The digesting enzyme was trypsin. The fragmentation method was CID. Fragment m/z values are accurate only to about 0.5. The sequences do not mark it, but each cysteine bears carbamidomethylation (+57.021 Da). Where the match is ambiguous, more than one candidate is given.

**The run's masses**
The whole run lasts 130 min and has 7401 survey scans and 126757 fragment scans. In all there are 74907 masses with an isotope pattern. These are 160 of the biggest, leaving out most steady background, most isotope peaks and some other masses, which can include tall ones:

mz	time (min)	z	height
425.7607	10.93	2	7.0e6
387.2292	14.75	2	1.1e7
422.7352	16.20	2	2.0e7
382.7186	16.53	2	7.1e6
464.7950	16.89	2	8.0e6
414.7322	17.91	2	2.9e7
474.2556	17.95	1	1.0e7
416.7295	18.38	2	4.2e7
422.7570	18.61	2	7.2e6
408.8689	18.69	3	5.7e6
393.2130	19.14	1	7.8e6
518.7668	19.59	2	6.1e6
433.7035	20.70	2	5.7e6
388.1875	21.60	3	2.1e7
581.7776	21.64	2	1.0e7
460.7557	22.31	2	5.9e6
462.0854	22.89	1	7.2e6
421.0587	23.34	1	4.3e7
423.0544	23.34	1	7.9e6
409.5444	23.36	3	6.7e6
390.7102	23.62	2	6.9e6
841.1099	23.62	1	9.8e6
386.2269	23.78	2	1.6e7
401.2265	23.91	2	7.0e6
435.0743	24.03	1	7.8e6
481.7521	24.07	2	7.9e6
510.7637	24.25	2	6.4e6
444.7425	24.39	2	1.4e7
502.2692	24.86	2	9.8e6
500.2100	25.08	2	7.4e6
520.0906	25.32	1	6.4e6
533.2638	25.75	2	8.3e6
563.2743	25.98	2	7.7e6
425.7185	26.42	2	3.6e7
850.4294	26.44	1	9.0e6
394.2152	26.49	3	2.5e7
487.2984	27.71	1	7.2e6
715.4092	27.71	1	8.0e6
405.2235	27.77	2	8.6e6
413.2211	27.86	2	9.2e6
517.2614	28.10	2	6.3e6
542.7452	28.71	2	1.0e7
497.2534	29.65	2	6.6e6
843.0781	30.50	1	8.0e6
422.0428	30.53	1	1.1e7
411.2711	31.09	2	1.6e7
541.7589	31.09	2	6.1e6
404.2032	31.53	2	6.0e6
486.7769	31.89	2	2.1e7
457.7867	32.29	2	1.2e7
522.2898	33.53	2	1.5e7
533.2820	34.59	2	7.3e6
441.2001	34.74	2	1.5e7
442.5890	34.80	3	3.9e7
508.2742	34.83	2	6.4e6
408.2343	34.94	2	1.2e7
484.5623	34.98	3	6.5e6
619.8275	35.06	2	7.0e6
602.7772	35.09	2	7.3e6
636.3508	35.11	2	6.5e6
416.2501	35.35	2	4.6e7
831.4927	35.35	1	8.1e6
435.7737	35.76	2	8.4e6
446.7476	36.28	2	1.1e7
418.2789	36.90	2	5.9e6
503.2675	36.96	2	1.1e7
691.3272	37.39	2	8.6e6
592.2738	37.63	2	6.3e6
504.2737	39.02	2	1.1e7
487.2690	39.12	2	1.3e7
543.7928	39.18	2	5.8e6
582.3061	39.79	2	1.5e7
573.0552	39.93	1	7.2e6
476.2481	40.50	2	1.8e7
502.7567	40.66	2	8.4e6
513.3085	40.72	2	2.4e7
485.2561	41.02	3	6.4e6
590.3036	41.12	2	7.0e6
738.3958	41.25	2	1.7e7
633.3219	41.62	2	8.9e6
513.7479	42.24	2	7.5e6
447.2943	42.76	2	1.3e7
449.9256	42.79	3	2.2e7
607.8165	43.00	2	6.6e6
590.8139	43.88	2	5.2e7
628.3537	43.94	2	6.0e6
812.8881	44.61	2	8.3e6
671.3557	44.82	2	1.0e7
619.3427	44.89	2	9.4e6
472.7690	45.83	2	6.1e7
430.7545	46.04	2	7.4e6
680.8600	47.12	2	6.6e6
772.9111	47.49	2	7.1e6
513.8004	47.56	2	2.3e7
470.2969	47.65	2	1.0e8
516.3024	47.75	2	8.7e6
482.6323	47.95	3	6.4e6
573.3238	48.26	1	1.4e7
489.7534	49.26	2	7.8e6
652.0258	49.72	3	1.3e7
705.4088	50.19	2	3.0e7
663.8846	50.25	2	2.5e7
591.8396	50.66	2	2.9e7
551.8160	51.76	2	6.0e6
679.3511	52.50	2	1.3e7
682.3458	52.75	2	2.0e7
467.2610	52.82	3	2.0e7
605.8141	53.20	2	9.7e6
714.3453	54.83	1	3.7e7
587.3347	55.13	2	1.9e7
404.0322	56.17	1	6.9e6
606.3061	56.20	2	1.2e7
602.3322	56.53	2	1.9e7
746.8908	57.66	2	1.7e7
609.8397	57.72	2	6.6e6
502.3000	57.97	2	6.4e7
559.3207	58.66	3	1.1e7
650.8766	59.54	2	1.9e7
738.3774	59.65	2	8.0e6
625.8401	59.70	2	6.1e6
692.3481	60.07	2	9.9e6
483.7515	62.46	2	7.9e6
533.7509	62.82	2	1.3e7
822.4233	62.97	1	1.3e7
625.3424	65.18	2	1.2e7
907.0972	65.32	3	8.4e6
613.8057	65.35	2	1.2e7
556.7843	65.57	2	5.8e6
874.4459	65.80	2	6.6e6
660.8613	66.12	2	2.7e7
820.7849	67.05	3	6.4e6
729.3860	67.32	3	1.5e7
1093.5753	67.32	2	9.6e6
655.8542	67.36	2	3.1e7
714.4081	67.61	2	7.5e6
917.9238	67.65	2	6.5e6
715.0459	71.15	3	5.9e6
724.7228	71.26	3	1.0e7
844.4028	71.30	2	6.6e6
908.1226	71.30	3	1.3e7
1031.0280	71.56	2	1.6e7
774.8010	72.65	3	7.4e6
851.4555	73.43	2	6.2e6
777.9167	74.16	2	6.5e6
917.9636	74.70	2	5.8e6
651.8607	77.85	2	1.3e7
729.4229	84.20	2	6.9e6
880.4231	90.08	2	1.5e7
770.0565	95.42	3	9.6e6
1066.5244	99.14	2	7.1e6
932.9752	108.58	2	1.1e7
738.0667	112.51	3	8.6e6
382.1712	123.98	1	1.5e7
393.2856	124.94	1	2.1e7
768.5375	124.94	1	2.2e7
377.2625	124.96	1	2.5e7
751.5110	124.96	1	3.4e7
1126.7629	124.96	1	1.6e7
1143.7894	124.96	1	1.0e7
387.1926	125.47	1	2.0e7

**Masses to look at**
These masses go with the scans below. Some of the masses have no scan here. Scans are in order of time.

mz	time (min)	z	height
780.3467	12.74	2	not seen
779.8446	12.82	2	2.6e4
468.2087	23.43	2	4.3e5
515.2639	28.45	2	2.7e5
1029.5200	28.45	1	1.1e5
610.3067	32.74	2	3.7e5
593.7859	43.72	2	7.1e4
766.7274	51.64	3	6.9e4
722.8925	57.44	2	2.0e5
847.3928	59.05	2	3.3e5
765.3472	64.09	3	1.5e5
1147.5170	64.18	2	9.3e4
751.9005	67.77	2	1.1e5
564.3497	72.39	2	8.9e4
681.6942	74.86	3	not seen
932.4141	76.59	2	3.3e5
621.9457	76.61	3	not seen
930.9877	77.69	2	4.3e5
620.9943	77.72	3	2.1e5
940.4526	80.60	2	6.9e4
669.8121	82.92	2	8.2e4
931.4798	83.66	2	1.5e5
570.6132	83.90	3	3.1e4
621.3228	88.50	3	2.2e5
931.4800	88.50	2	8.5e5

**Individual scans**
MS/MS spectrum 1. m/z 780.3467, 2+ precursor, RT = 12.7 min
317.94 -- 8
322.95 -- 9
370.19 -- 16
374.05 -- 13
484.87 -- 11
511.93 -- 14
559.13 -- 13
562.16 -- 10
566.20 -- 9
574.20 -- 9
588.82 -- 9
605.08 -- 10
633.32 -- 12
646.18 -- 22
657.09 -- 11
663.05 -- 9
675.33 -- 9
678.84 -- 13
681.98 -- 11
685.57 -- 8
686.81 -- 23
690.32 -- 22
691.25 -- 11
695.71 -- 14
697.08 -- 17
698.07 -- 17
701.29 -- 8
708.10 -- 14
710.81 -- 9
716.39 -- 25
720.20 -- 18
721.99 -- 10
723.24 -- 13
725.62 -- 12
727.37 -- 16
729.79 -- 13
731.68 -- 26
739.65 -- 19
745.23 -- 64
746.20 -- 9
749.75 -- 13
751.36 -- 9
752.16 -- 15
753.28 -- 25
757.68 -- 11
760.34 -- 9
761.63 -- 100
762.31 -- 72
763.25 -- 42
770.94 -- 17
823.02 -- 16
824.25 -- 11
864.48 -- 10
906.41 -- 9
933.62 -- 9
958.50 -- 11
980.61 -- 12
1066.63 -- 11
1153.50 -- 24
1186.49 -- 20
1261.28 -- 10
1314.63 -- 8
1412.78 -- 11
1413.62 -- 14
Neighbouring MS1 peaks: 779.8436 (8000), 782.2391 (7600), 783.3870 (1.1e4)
Rank 1: GSSSSSSDSSSSAAQVK as its M+1 isotope (confidence 0.85)
Ion assignments: {"y3": 374.05, "b7-H2O": 562.16, "y7": 690.32, "y7 isotope": 691.25, "y16++": 751.36, "y8-NH3": 760.34, "precursor-H2O++": 770.94, "y9": 864.48, "y11": 1066.63, "y12": 1153.50}

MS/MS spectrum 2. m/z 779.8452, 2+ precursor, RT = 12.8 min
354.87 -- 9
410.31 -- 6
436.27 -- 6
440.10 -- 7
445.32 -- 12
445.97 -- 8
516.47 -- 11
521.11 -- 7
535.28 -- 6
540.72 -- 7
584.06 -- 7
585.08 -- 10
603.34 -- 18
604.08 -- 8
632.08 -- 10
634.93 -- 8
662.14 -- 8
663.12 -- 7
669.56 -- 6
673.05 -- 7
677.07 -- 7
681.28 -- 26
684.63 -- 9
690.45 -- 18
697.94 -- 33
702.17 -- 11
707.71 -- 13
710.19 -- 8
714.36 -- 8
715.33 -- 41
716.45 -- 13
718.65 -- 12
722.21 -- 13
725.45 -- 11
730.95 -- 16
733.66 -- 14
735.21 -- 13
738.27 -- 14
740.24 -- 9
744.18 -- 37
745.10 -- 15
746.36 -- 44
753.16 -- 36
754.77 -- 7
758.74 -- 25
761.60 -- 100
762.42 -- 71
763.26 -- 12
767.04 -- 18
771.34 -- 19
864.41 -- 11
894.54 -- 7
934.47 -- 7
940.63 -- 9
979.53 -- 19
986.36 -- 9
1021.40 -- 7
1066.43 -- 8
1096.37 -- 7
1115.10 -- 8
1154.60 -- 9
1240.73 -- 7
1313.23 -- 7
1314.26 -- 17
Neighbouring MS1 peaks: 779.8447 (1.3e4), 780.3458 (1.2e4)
Rank 1: GSSSSSSDSSSSAAQVK (confidence 0.90)
Ion assignments: {"y4": 445.32, "y5": 516.47, "y6": 603.34, "y7": 690.45, "y9": 864.41, "y10": 979.53, "y11": 1066.43, "b13-H2O": 1096.37, "y13": 1240.73}

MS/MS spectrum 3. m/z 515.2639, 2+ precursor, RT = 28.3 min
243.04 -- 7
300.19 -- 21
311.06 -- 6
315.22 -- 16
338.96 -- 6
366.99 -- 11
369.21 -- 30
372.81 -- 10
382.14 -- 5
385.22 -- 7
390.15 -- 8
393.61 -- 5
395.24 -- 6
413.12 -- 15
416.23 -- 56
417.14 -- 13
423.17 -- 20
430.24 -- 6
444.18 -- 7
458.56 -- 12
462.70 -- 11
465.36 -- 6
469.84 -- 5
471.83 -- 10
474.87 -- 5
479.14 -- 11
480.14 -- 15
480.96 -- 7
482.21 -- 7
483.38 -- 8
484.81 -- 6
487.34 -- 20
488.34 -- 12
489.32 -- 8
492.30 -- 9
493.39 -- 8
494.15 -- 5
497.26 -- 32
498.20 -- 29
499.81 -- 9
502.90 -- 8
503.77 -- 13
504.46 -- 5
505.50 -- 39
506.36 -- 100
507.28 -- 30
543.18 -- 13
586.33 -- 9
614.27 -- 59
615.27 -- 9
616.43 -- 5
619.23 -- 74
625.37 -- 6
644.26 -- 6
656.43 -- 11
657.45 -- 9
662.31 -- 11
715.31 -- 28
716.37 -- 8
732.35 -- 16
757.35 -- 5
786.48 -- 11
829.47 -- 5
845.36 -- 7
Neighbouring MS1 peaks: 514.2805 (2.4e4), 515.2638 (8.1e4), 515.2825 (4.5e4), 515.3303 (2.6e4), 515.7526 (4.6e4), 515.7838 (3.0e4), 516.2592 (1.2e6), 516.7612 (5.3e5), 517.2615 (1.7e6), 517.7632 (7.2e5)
Rank 1: [Acetyl]-ASDGAVATPAK (confidence 0.99)
Ion assignments: {"y3": 315.22, "y4": 416.23, "y4 isotope": 417.14, "b5": 444.18, "y5": 487.34, "precursor-H2O++": 506.36, "b6": 543.18, "y6": 586.33, "b7": 614.27, "b7 isotope": 615.27, "b8": 715.31, "b8 isotope": 716.37, "y9": 829.47}

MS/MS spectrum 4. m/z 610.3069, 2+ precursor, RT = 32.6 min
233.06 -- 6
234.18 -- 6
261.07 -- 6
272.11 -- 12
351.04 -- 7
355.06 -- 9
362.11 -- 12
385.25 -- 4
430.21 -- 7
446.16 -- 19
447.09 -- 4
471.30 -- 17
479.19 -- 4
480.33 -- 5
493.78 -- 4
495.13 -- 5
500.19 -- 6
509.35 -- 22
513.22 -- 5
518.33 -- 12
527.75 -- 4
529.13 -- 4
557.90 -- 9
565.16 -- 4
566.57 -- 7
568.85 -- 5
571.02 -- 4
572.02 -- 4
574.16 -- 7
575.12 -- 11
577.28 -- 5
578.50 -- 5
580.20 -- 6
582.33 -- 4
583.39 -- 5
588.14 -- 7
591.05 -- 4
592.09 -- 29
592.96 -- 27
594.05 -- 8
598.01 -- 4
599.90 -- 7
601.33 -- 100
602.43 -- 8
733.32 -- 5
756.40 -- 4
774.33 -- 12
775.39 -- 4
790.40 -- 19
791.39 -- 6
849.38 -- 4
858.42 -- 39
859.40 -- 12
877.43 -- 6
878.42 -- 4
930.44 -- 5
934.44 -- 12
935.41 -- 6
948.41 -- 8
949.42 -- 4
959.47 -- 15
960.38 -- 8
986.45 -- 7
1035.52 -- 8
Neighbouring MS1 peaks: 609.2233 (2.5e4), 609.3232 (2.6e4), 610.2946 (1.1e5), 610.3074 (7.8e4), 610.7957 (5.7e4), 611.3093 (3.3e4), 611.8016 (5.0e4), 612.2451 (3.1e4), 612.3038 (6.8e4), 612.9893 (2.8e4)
Rank 1: SPTGSGGYQIPR (confidence 0.99)
Ion assignments: {"y2": 272.11, "y3": 385.25, "b5": 430.21, "y10-H2O++": 509.35, "y4": 513.22, "y10++": 518.33, "y11-H2O++": 557.90, "precursor-H2O++": 601.33, "y6": 733.32, "y7": 790.40, "y7 isotope": 791.39, "y8": 877.43, "y8 isotope": 878.42, "b10-H2O": 930.44, "y9": 934.44, "y9 isotope": 935.41, "b10": 948.41, "b10 isotope": 949.42, "y10": 1035.52}

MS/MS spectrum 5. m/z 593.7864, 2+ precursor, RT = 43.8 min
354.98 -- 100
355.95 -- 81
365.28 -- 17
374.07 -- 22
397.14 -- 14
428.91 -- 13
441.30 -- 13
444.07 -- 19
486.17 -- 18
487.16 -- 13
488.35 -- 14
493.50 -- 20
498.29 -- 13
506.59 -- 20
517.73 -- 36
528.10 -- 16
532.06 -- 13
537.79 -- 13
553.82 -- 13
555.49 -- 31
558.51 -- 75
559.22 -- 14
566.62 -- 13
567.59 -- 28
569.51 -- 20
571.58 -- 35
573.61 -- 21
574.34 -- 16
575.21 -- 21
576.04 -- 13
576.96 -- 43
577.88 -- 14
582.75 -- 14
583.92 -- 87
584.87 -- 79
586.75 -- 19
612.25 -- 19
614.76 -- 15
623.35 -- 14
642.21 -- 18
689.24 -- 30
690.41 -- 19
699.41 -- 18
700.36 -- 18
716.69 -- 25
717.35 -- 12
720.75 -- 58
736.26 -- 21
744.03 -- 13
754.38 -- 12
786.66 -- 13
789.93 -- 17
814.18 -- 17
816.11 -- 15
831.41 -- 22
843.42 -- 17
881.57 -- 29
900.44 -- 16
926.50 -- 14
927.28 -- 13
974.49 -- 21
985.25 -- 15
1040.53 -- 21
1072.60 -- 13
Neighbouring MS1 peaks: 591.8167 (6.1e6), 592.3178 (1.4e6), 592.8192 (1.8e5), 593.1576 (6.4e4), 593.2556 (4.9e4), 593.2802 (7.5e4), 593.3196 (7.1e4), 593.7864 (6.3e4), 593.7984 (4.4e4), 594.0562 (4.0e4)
Rank 1: none found

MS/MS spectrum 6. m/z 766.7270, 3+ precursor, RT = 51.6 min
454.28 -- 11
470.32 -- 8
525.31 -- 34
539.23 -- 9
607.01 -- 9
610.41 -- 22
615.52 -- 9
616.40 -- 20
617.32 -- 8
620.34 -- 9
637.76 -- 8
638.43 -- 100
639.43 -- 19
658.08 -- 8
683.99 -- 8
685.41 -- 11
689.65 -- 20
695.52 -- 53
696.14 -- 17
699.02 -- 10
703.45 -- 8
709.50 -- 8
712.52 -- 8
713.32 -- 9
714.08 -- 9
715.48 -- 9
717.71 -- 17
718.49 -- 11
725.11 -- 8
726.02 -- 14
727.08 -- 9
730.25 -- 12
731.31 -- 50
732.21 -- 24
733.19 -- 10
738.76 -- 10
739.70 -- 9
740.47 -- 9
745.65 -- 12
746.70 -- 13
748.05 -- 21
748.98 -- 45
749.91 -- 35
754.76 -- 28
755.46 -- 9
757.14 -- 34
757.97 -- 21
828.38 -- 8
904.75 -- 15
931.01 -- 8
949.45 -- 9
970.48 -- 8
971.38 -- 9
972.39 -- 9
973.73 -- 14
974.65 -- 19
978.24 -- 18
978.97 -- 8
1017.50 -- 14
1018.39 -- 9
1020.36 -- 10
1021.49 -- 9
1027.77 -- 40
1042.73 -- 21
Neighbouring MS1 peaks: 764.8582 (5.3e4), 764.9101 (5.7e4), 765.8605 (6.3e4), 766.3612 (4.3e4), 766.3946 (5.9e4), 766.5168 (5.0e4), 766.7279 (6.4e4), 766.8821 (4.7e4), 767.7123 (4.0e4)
Rank 1: NVHSNTGIFGIHASTEAAFVPK as its M+1 isotope (confidence 0.50)
Ion assignments: {"y20+++": 695.52, "b18++": 904.75, "y9": 949.45, "b9": 970.48, "b19++": 978.24, "y10": 1020.36, "b20++": 1027.77, "y20++": 1042.73}

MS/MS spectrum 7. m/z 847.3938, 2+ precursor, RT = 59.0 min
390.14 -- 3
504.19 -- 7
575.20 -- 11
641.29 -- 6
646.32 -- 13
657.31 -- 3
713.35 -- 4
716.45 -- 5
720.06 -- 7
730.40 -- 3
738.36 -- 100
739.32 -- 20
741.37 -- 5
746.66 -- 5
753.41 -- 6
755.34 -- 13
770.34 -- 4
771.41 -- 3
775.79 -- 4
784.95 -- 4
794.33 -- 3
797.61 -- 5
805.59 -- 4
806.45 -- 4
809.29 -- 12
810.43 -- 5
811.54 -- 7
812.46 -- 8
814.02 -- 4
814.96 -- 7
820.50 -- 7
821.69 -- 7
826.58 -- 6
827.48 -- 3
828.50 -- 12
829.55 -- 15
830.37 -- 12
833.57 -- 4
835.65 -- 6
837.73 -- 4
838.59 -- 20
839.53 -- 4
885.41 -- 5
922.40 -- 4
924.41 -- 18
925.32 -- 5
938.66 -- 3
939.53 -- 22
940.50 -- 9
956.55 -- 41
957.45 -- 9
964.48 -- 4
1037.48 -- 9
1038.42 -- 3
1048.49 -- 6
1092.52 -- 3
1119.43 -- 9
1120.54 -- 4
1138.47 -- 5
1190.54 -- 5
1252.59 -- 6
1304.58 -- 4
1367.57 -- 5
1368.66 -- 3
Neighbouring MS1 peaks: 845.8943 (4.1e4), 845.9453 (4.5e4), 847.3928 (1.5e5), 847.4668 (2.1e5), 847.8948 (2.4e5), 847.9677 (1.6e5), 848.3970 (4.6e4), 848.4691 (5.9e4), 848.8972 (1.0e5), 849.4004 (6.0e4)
Rank 1: AIAADNTLDYAANFSH (confidence 0.99)
Ion assignments: {"y3": 390.14, "y4": 504.19, "y5": 575.20, "y6": 646.32, "b7": 657.31, "b8-NH3": 753.41, "y14++": 755.34, "b8": 770.34, "y7": 809.29, "y7 isotope": 810.43, "precursor-H2O++": 838.59, "b9": 885.41, "y8": 924.41, "y8 isotope": 925.32, "y9": 1037.48, "y9 isotope": 1038.42, "b10": 1048.49, "b11": 1119.43, "y10": 1138.47, "b12": 1190.54, "y11": 1252.59, "b13": 1304.58, "y12": 1367.57, "y12 isotope": 1368.66}

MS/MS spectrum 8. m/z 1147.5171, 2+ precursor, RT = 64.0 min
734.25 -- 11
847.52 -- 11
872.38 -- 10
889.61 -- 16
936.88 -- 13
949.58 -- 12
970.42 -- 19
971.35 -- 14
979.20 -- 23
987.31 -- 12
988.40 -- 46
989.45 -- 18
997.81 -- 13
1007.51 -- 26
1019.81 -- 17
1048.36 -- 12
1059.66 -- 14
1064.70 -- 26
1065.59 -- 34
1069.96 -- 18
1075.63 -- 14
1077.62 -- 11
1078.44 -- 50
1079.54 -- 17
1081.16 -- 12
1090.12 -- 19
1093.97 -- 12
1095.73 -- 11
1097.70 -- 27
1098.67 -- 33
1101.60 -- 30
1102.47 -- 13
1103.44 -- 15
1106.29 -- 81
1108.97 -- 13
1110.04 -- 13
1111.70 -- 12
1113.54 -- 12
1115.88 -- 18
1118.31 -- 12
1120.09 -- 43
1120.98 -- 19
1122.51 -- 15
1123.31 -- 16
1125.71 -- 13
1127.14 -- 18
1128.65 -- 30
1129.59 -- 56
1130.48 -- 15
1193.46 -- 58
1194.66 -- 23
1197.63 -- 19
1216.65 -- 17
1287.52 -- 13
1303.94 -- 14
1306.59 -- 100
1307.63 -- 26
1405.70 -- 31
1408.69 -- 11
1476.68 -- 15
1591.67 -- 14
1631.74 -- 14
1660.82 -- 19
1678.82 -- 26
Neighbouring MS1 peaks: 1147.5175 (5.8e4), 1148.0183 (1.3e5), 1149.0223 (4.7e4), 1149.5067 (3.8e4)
Rank 1: LCDQVSDAVLDACLAQDADSK (confidence 0.99)
Ion assignments: {"y7": 734.25, "y8": 847.52, "b8-NH3": 872.38, "y17++ or b8": 889.61, "b9-H2O": 970.42, "b9": 988.40, "b9 isotope": 989.45, "y9": 1007.51, "y10": 1078.44, "y10 isotope": 1079.54, "b10": 1101.60, "b10 isotope": 1102.47, "y11": 1193.46, "b11": 1216.65, "b12": 1287.52, "y12": 1306.59, "y12 isotope": 1307.63, "y13": 1405.70, "y14": 1476.68, "y15": 1591.67, "b15": 1631.74, "y16": 1678.82}

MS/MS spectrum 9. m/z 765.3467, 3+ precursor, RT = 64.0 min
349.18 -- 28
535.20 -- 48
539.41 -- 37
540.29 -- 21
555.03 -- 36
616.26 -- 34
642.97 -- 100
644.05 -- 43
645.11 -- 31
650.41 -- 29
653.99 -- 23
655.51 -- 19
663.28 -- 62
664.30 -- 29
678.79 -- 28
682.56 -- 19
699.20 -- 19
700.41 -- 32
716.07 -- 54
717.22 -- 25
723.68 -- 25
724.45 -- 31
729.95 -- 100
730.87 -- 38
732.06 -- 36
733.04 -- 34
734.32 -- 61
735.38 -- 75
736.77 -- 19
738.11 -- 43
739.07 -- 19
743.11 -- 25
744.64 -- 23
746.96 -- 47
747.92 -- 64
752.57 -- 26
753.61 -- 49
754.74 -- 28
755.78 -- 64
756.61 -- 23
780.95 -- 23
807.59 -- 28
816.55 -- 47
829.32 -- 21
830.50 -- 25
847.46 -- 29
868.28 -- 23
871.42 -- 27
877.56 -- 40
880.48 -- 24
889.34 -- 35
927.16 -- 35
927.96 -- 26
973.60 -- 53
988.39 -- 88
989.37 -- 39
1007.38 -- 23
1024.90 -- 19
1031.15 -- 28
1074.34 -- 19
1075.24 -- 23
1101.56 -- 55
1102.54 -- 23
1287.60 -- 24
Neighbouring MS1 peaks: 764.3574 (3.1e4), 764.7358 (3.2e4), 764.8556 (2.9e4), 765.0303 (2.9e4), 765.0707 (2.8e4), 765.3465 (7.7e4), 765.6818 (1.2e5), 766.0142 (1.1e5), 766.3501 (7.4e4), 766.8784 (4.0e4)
Same neutral mass as scan 8, in a different charge state and at about the same time. Recurring here: scan 8's b9, b10, b12, y7, y8 and y9.
Rank 1: LCDQVSDAVLDACLAQDADSK (confidence 0.99)
Ion assignments: {"y3": 349.18, "y5": 535.20, "b5": 616.26, "y12++": 653.99, "y6": 663.28, "y6 isotope": 664.30, "b13++": 724.45, "y7": 734.32, "b14++": 780.95, "b15-H2O++": 807.59, "b15++": 816.55, "y8-H2O": 829.32, "y8": 847.46, "b16-H2O++ or b8-H2O": 871.42, "b16++ or y17-H2O++": 880.48, "b8 or y17++": 889.34, "b18++": 973.60, "b9": 988.39, "b9 isotope": 989.37, "y9": 1007.38, "b19++": 1031.15, "b20++": 1074.34, "b10": 1101.56, "b10 isotope": 1102.54, "b12": 1287.60}

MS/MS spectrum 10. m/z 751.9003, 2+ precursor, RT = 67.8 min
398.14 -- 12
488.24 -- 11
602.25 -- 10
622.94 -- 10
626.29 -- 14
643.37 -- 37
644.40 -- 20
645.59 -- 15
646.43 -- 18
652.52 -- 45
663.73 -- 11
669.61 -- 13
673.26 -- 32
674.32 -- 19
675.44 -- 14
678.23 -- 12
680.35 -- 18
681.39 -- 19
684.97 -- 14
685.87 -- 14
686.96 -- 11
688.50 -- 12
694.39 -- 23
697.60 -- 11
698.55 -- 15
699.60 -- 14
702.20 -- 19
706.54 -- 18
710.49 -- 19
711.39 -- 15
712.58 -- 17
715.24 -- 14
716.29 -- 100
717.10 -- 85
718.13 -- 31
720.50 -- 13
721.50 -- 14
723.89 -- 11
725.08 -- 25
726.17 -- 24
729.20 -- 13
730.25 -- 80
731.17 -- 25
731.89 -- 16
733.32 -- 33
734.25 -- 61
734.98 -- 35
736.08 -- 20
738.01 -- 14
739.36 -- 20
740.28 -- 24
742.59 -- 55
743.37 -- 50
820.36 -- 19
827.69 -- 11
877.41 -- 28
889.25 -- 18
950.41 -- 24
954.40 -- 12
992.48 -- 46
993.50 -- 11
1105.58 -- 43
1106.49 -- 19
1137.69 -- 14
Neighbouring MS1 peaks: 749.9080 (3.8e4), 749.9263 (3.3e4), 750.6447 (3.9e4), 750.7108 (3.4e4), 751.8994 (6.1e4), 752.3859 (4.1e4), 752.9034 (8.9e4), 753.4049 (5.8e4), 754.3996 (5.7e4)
Rank 1: LNGIIDGFANEALR (confidence 0.99)
Ion assignments: {"b4": 398.14, "y4": 488.24, "y5": 602.25, "b6": 626.29, "y6": 673.26, "precursor-H2O++": 742.59, "y7": 820.36, "y8": 877.41, "y9": 992.48, "y9 isotope": 993.50, "y10": 1105.58, "y10 isotope": 1106.49}

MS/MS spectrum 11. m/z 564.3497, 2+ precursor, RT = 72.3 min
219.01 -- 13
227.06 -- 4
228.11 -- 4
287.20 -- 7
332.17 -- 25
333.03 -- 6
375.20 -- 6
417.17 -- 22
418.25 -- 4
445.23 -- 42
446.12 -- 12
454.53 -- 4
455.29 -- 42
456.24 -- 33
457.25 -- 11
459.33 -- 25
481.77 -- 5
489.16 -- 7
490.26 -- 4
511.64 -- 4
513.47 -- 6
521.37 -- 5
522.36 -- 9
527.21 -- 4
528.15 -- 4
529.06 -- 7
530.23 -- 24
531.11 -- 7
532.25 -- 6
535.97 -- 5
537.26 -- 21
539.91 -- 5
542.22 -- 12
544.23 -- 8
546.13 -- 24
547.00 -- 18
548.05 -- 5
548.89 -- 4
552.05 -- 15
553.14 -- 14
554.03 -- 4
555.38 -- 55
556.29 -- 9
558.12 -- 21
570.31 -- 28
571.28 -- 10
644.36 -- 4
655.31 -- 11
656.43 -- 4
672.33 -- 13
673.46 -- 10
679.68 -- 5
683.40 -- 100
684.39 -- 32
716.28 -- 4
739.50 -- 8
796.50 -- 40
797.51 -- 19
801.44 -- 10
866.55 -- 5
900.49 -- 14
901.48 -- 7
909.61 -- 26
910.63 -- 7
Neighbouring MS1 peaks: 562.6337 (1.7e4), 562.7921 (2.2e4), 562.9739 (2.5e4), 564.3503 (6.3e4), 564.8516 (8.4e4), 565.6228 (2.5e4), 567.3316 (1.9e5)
Rank 1: FALLLNPLAR (confidence 0.99)
Ion assignments: {"b2": 219.01, "y2-H2O": 228.11, "b3": 332.17, "a4": 417.17, "b4": 445.23, "b4 isotope": 446.12, "y8++": 455.29, "precursor-H2O++": 555.38, "y5": 570.31, "y5 isotope": 571.28, "a6": 644.36, "b6-NH3": 655.31, "b6-NH3 isotope": 656.43, "b6": 672.33, "y6": 683.40, "y6 isotope": 684.39, "y7": 796.50, "y7 isotope": 797.51, "y8": 909.61, "y8 isotope": 910.63}

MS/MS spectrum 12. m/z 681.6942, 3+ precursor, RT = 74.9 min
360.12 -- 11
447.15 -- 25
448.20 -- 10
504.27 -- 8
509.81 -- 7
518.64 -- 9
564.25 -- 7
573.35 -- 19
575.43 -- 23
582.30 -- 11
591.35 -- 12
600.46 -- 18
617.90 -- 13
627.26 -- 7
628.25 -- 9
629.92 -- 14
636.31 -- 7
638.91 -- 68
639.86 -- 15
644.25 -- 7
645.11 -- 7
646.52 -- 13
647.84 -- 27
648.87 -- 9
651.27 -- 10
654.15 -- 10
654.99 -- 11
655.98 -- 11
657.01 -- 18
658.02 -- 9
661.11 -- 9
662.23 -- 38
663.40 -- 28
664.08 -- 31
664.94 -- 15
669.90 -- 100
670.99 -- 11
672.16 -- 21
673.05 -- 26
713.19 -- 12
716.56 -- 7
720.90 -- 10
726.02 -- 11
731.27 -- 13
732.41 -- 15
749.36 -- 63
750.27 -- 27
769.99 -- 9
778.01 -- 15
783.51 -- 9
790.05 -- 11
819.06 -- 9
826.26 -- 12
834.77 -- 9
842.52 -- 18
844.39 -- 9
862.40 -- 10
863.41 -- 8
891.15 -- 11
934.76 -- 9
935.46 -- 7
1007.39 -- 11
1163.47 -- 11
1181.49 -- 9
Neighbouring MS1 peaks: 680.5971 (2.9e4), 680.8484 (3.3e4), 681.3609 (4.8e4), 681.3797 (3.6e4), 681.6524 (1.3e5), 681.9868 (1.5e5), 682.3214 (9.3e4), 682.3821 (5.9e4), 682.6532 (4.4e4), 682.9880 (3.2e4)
Rank 1: AGIHPSIIYDIISNAAGSSR as its M+1 isotope (confidence 0.90)
Ion assignments: {"y12++": 627.26, "y18+++": 638.91, "y7-H2O": 644.25, "b12++": 647.84, "y7": 662.23, "y8": 749.36, "y8 isotope": 750.27, "b15++": 783.51, "b16++": 819.06, "y9-H2O": 844.39, "y9": 862.40, "b18++": 891.15, "b19++": 934.76, "b9-NH3": 935.46}

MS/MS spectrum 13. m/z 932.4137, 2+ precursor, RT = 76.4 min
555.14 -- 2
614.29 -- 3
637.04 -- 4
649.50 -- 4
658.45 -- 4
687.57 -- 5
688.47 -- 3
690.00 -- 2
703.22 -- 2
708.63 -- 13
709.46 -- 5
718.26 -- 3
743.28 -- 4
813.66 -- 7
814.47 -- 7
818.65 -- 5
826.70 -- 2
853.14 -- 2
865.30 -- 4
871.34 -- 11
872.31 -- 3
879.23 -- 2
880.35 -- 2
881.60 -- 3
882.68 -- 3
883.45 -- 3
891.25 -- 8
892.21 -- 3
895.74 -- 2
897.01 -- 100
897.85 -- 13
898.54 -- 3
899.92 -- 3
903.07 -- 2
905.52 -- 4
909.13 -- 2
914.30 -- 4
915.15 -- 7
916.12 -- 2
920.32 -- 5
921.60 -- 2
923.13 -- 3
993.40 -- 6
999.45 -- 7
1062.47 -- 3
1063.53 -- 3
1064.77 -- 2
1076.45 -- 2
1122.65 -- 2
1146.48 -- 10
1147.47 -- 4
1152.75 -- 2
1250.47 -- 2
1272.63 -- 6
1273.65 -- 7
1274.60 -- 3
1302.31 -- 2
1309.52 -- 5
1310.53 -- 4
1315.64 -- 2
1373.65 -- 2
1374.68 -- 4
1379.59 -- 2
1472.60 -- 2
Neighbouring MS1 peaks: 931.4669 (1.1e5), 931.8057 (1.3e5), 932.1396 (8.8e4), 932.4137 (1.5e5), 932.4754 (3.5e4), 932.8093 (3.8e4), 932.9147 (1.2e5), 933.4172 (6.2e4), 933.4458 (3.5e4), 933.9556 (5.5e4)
Rank 1: LDYYYFQGAEEYFR (confidence 0.99)
Ion assignments: {"y4": 614.29, "b5": 718.26, "y5": 743.28, "b6": 865.30, "y7": 871.34, "y7 isotope": 872.31, "b7": 993.40, "y8": 999.45, "y9": 1146.48, "y9 isotope": 1147.47, "b10": 1250.47, "y10": 1309.52, "y10 isotope": 1310.53, "b11": 1379.59}

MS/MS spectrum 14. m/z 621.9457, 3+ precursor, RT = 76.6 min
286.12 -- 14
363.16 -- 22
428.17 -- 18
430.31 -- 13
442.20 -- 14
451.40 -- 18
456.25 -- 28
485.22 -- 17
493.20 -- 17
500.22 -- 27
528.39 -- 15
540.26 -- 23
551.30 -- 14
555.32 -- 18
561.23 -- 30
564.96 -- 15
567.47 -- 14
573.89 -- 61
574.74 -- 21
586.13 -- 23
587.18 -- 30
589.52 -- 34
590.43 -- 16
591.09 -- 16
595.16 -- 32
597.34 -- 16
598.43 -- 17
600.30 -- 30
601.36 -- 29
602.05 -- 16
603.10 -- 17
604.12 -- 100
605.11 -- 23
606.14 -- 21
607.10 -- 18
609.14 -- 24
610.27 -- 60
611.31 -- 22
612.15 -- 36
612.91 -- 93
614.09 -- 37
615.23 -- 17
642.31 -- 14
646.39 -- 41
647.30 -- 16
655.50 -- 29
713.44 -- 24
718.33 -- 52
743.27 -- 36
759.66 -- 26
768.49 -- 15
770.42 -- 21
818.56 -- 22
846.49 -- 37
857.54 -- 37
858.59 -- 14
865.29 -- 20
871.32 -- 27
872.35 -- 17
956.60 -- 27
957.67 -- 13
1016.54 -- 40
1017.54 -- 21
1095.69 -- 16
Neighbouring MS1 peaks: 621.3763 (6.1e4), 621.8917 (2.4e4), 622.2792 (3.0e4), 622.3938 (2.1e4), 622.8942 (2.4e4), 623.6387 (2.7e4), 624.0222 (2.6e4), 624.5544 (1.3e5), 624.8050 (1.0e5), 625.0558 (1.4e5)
The same neutral mass as scan 13, in a different charge state and at about the same time. The peaks in common include that scan's b5, b6, y5 and y7.
Rank 1: LDYYYFQGAEEYFR (confidence 0.99)
Ion assignments: {"y3": 485.22, "y8++": 500.22, "b4": 555.32, "b9++": 561.23, "y9++": 573.89, "y10++": 655.50, "b5": 718.33, "y5": 743.27, "y12++": 818.56, "b6": 865.29, "y7": 871.32, "y7 isotope": 872.35}

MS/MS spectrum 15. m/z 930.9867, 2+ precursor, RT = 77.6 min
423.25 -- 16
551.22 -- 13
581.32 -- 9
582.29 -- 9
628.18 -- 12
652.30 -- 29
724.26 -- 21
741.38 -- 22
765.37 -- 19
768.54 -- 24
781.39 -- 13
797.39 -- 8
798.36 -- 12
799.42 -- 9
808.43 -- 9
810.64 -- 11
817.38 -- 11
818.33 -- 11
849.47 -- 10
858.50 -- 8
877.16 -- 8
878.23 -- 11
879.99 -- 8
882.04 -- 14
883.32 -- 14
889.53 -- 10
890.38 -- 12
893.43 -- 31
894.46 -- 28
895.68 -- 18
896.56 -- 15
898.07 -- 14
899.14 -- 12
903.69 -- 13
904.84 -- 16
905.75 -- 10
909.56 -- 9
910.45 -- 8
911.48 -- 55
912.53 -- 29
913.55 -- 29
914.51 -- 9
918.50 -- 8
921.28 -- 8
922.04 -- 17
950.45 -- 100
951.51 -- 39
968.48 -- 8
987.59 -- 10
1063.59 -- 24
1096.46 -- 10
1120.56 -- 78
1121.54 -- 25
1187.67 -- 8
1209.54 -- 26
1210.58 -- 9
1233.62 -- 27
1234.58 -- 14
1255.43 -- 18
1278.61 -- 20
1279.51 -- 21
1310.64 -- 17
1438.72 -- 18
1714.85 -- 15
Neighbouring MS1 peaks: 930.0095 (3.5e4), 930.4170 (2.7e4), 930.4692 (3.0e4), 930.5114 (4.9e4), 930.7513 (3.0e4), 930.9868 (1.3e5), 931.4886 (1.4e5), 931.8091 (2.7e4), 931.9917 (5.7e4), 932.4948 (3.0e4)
Rank 1: NGVEEVLGLGQLTQFEK (confidence 0.99)
Ion assignments: {"y3": 423.25, "y4": 551.22, "b6": 628.18, "y5": 652.30, "b7-NH3": 724.26, "b7": 741.38, "y6": 765.37, "b8-NH3": 781.39, "b8": 798.36, "y7": 893.43, "b9": 911.48, "b9 isotope": 912.53, "precursor-H2O++": 922.04, "y8": 950.45, "y8 isotope": 951.51, "b10": 968.48, "y9": 1063.59, "b11": 1096.46, "y10": 1120.56, "y10 isotope": 1121.54, "b12": 1209.54, "b12 isotope": 1210.58, "y11": 1233.62, "y11 isotope": 1234.58, "b13": 1310.64, "b14": 1438.72, "b16": 1714.85}

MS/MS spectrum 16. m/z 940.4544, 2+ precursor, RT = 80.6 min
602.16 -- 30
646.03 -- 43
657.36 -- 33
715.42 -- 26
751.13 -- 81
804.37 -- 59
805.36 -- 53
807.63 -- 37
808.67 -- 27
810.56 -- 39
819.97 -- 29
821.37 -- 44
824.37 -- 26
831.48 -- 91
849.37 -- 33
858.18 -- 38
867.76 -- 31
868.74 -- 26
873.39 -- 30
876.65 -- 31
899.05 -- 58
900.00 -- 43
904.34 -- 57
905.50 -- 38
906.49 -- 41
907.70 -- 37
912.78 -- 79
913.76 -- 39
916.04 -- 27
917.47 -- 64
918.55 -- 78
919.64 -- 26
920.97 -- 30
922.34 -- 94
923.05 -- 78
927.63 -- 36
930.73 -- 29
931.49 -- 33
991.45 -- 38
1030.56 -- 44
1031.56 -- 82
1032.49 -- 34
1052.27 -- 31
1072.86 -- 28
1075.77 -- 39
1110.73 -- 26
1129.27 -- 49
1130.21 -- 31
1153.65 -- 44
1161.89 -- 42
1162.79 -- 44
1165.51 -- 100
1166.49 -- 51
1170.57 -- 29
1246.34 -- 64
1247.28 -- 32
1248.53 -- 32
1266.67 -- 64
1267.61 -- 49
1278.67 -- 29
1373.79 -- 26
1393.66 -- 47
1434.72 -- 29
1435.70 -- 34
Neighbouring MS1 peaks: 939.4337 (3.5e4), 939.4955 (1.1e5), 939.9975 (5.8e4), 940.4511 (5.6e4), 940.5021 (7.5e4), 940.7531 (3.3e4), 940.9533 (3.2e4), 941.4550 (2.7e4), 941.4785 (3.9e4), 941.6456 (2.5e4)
Rank 1: MELIDIGDGDDIEVFAK (confidence 0.90)
Ion assignments: {"b5": 602.16, "b6": 715.42, "y15++": 810.56, "y7": 821.37, "precursor-H2O++": 931.49, "y11": 1165.51, "y11 isotope": 1166.49, "y12": 1278.67, "y13": 1393.66}

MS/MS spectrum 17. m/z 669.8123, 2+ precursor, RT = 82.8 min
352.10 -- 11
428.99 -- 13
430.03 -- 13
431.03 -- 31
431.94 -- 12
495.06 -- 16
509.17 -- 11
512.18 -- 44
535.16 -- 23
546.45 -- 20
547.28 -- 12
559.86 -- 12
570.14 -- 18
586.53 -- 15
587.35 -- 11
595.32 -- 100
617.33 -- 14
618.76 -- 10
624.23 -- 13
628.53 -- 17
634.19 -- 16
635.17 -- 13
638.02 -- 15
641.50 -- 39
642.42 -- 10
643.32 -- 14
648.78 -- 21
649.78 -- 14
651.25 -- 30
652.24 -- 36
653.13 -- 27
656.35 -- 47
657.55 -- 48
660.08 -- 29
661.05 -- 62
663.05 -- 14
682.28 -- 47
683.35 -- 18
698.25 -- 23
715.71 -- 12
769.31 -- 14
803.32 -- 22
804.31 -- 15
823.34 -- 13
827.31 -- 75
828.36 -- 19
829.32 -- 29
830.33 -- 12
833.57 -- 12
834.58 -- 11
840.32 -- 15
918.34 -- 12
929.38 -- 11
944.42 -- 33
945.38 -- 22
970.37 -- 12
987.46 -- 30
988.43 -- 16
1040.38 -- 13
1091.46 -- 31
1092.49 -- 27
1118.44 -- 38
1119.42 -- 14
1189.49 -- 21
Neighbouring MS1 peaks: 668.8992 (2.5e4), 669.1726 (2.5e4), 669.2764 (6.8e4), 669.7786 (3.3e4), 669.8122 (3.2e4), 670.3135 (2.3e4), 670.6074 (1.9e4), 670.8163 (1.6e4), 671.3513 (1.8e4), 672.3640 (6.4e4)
Rank 1: NALNVEQAFMAM (confidence 0.99)
Ion assignments: {"y3": 352.10, "b5": 512.18, "y5": 570.14, "b6-NH3": 624.23, "precursor-H2O++": 661.05, "y6": 698.25, "b7": 769.31, "b8-NH3": 823.34, "y7": 827.31, "y7 isotope": 828.36, "b8": 840.32, "b9-NH3": 970.37, "b9": 987.46, "b9 isotope": 988.43, "y9": 1040.38, "b10": 1118.44, "b10 isotope": 1119.42, "b11": 1189.49}

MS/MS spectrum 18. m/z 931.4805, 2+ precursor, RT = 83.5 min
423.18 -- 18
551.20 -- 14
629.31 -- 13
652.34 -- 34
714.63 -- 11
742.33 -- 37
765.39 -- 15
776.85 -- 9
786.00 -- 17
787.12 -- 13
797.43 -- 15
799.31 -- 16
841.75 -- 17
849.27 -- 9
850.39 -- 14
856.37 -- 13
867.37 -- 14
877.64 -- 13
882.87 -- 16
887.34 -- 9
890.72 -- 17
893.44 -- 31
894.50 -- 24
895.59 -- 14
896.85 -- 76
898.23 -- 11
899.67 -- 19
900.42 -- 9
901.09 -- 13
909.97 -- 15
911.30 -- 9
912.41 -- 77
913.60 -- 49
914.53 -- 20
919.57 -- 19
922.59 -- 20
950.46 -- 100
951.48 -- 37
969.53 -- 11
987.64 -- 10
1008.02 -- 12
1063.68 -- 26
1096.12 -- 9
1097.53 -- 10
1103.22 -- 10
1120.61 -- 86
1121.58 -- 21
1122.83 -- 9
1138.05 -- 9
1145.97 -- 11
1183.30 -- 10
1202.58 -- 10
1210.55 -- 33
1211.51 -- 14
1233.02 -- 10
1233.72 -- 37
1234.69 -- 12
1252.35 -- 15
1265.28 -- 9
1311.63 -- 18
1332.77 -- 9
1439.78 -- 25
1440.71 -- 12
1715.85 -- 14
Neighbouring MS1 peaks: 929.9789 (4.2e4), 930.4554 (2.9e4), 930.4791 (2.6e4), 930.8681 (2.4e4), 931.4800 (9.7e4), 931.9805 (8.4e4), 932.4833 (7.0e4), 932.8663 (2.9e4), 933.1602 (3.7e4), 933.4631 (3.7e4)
Against scan 15, this peptide measures about 0.99 Da heavier. Recurring here: scan 15's y4, y5, y6, y7, y8, y9, y10 and y11.
Rank 1: N[Deamidated]GVEEVLGLGQLTQFEK (confidence 0.98)
Ion assignments: {"y3": 423.18, "y4": 551.20, "b6": 629.31, "y5": 652.34, "b7": 742.33, "y6": 765.39, "b8": 799.31, "y7": 893.44, "b9": 912.41, "b9 isotope": 913.60, "precursor-H2O++": 922.59, "y8": 950.46, "y8 isotope": 951.48, "b10": 969.53, "y9": 1063.68, "b11": 1097.53, "y10": 1120.61, "y10 isotope": 1121.58, "b12": 1210.55, "b12 isotope": 1211.51, "y11": 1233.72, "y11 isotope": 1234.69, "b13": 1311.63, "y12": 1332.77, "b14": 1439.78, "b14 isotope": 1440.71, "b16": 1715.85}

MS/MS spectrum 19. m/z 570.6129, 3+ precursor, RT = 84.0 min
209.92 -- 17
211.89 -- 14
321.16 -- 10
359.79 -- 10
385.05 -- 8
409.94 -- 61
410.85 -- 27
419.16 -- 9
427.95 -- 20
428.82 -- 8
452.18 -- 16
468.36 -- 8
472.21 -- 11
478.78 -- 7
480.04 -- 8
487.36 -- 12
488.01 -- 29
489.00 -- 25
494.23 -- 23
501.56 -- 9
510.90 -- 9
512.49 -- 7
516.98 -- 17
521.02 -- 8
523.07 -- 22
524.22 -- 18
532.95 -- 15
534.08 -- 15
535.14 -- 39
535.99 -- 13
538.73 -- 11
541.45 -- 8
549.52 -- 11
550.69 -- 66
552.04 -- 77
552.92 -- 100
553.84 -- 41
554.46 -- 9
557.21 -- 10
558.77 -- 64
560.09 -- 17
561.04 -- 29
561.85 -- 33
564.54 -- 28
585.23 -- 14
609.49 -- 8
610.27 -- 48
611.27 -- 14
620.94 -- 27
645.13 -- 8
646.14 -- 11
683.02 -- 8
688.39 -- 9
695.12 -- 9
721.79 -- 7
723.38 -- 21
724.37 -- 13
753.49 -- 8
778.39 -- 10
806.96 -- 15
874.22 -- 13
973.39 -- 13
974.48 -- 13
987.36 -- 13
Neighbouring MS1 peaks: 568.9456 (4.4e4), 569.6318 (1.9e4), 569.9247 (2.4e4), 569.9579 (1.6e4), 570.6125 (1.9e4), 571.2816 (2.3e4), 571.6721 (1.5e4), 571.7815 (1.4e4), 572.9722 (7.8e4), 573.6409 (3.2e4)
Rank 1: SGTVDDALDLLSAMSSK (confidence 0.99)
Ion assignments: {"y3": 321.16, "y8-H2O++": 409.94, "y4": 452.18, "b10++": 494.23, "y5": 523.07, "y10++": 532.95, "b11++": 550.69, "b6-H2O": 557.21, "y6": 610.27, "y6 isotope": 611.27, "b13-H2O++": 620.94, "b7": 646.14, "y7": 723.38, "b9": 874.22, "b10": 987.36}

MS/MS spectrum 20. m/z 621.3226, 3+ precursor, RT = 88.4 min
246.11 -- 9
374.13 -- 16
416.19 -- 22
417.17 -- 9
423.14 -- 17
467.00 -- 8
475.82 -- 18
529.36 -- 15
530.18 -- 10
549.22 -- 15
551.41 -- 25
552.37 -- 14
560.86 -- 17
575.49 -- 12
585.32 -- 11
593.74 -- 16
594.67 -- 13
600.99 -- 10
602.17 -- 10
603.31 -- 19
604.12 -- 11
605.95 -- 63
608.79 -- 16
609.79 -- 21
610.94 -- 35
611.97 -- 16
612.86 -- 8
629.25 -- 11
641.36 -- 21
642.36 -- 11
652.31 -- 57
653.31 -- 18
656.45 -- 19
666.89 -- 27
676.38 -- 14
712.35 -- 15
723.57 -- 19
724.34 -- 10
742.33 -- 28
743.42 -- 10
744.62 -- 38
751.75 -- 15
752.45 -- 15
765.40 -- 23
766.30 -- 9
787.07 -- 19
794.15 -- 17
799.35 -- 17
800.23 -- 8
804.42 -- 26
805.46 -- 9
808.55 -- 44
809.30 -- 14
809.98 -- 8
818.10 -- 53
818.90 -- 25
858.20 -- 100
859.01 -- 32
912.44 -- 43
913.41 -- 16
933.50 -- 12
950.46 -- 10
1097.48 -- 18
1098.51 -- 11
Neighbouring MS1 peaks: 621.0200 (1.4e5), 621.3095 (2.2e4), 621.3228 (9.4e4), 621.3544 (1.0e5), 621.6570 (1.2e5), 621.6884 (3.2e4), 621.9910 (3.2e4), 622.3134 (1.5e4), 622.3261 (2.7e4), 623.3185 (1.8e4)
Same neutral mass as scan 18, at another charge, but 5 min later. The peaks in common include scan 18's b8, b9, b11, y3, y4, y5, y6 and y8.
Rank 1: N[Deamidated]GVEEVLGLGQLTQFEK (confidence 0.95)
Ion assignments: {"y3": 423.14, "y8++": 475.82, "b11++": 549.22, "y4": 551.41, "y10++": 560.86, "b12++": 605.95, "b6": 629.25, "y5": 652.31, "y5 isotope": 653.31, "b13++": 656.45, "y12++": 666.89, "b7": 742.33, "b7 isotope": 743.42, "y6": 765.40, "y6 isotope": 766.30, "b15++": 794.15, "b8": 799.35, "b8 isotope": 800.23, "b16++": 858.20, "b9": 912.44, "b9 isotope": 913.41, "y8": 950.46, "b11": 1097.48, "b11 isotope": 1098.51}

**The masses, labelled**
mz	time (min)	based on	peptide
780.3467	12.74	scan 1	GSSSSSSDSSSSAAQVK as its M+1 isotope
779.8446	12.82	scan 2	GSSSSSSDSSSSAAQVK
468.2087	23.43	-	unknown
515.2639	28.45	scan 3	[Acetyl]-ASDGAVATPAK
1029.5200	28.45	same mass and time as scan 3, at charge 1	[Acetyl]-ASDGAVATPAK
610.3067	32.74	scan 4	SPTGSGGYQIPR
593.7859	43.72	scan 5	unknown
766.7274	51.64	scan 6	NVHSNTGIFGIHASTEAAFVPK as its M+1 isotope (only a guess)
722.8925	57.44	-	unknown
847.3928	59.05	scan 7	AIAADNTLDYAANFSH
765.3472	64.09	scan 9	LCDQVSDAVLDACLAQDADSK
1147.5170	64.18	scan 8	LCDQVSDAVLDACLAQDADSK
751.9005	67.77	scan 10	LNGIIDGFANEALR
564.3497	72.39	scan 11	FALLLNPLAR
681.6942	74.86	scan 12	AGIHPSIIYDIISNAAGSSR as its M+1 isotope
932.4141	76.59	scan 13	LDYYYFQGAEEYFR
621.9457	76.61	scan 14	LDYYYFQGAEEYFR
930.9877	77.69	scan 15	NGVEEVLGLGQLTQFEK
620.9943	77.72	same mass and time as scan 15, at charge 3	NGVEEVLGLGQLTQFEK
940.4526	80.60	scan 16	MELIDIGDGDDIEVFAK
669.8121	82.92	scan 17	NALNVEQAFMAM
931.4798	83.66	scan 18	N[Deamidated]GVEEVLGLGQLTQFEK
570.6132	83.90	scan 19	SGTVDDALDLLSAMSSK
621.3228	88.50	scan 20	N[Deamidated]GVEEVLGLGQLTQFEK
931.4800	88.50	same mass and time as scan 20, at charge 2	N[Deamidated]GVEEVLGLGQLTQFEK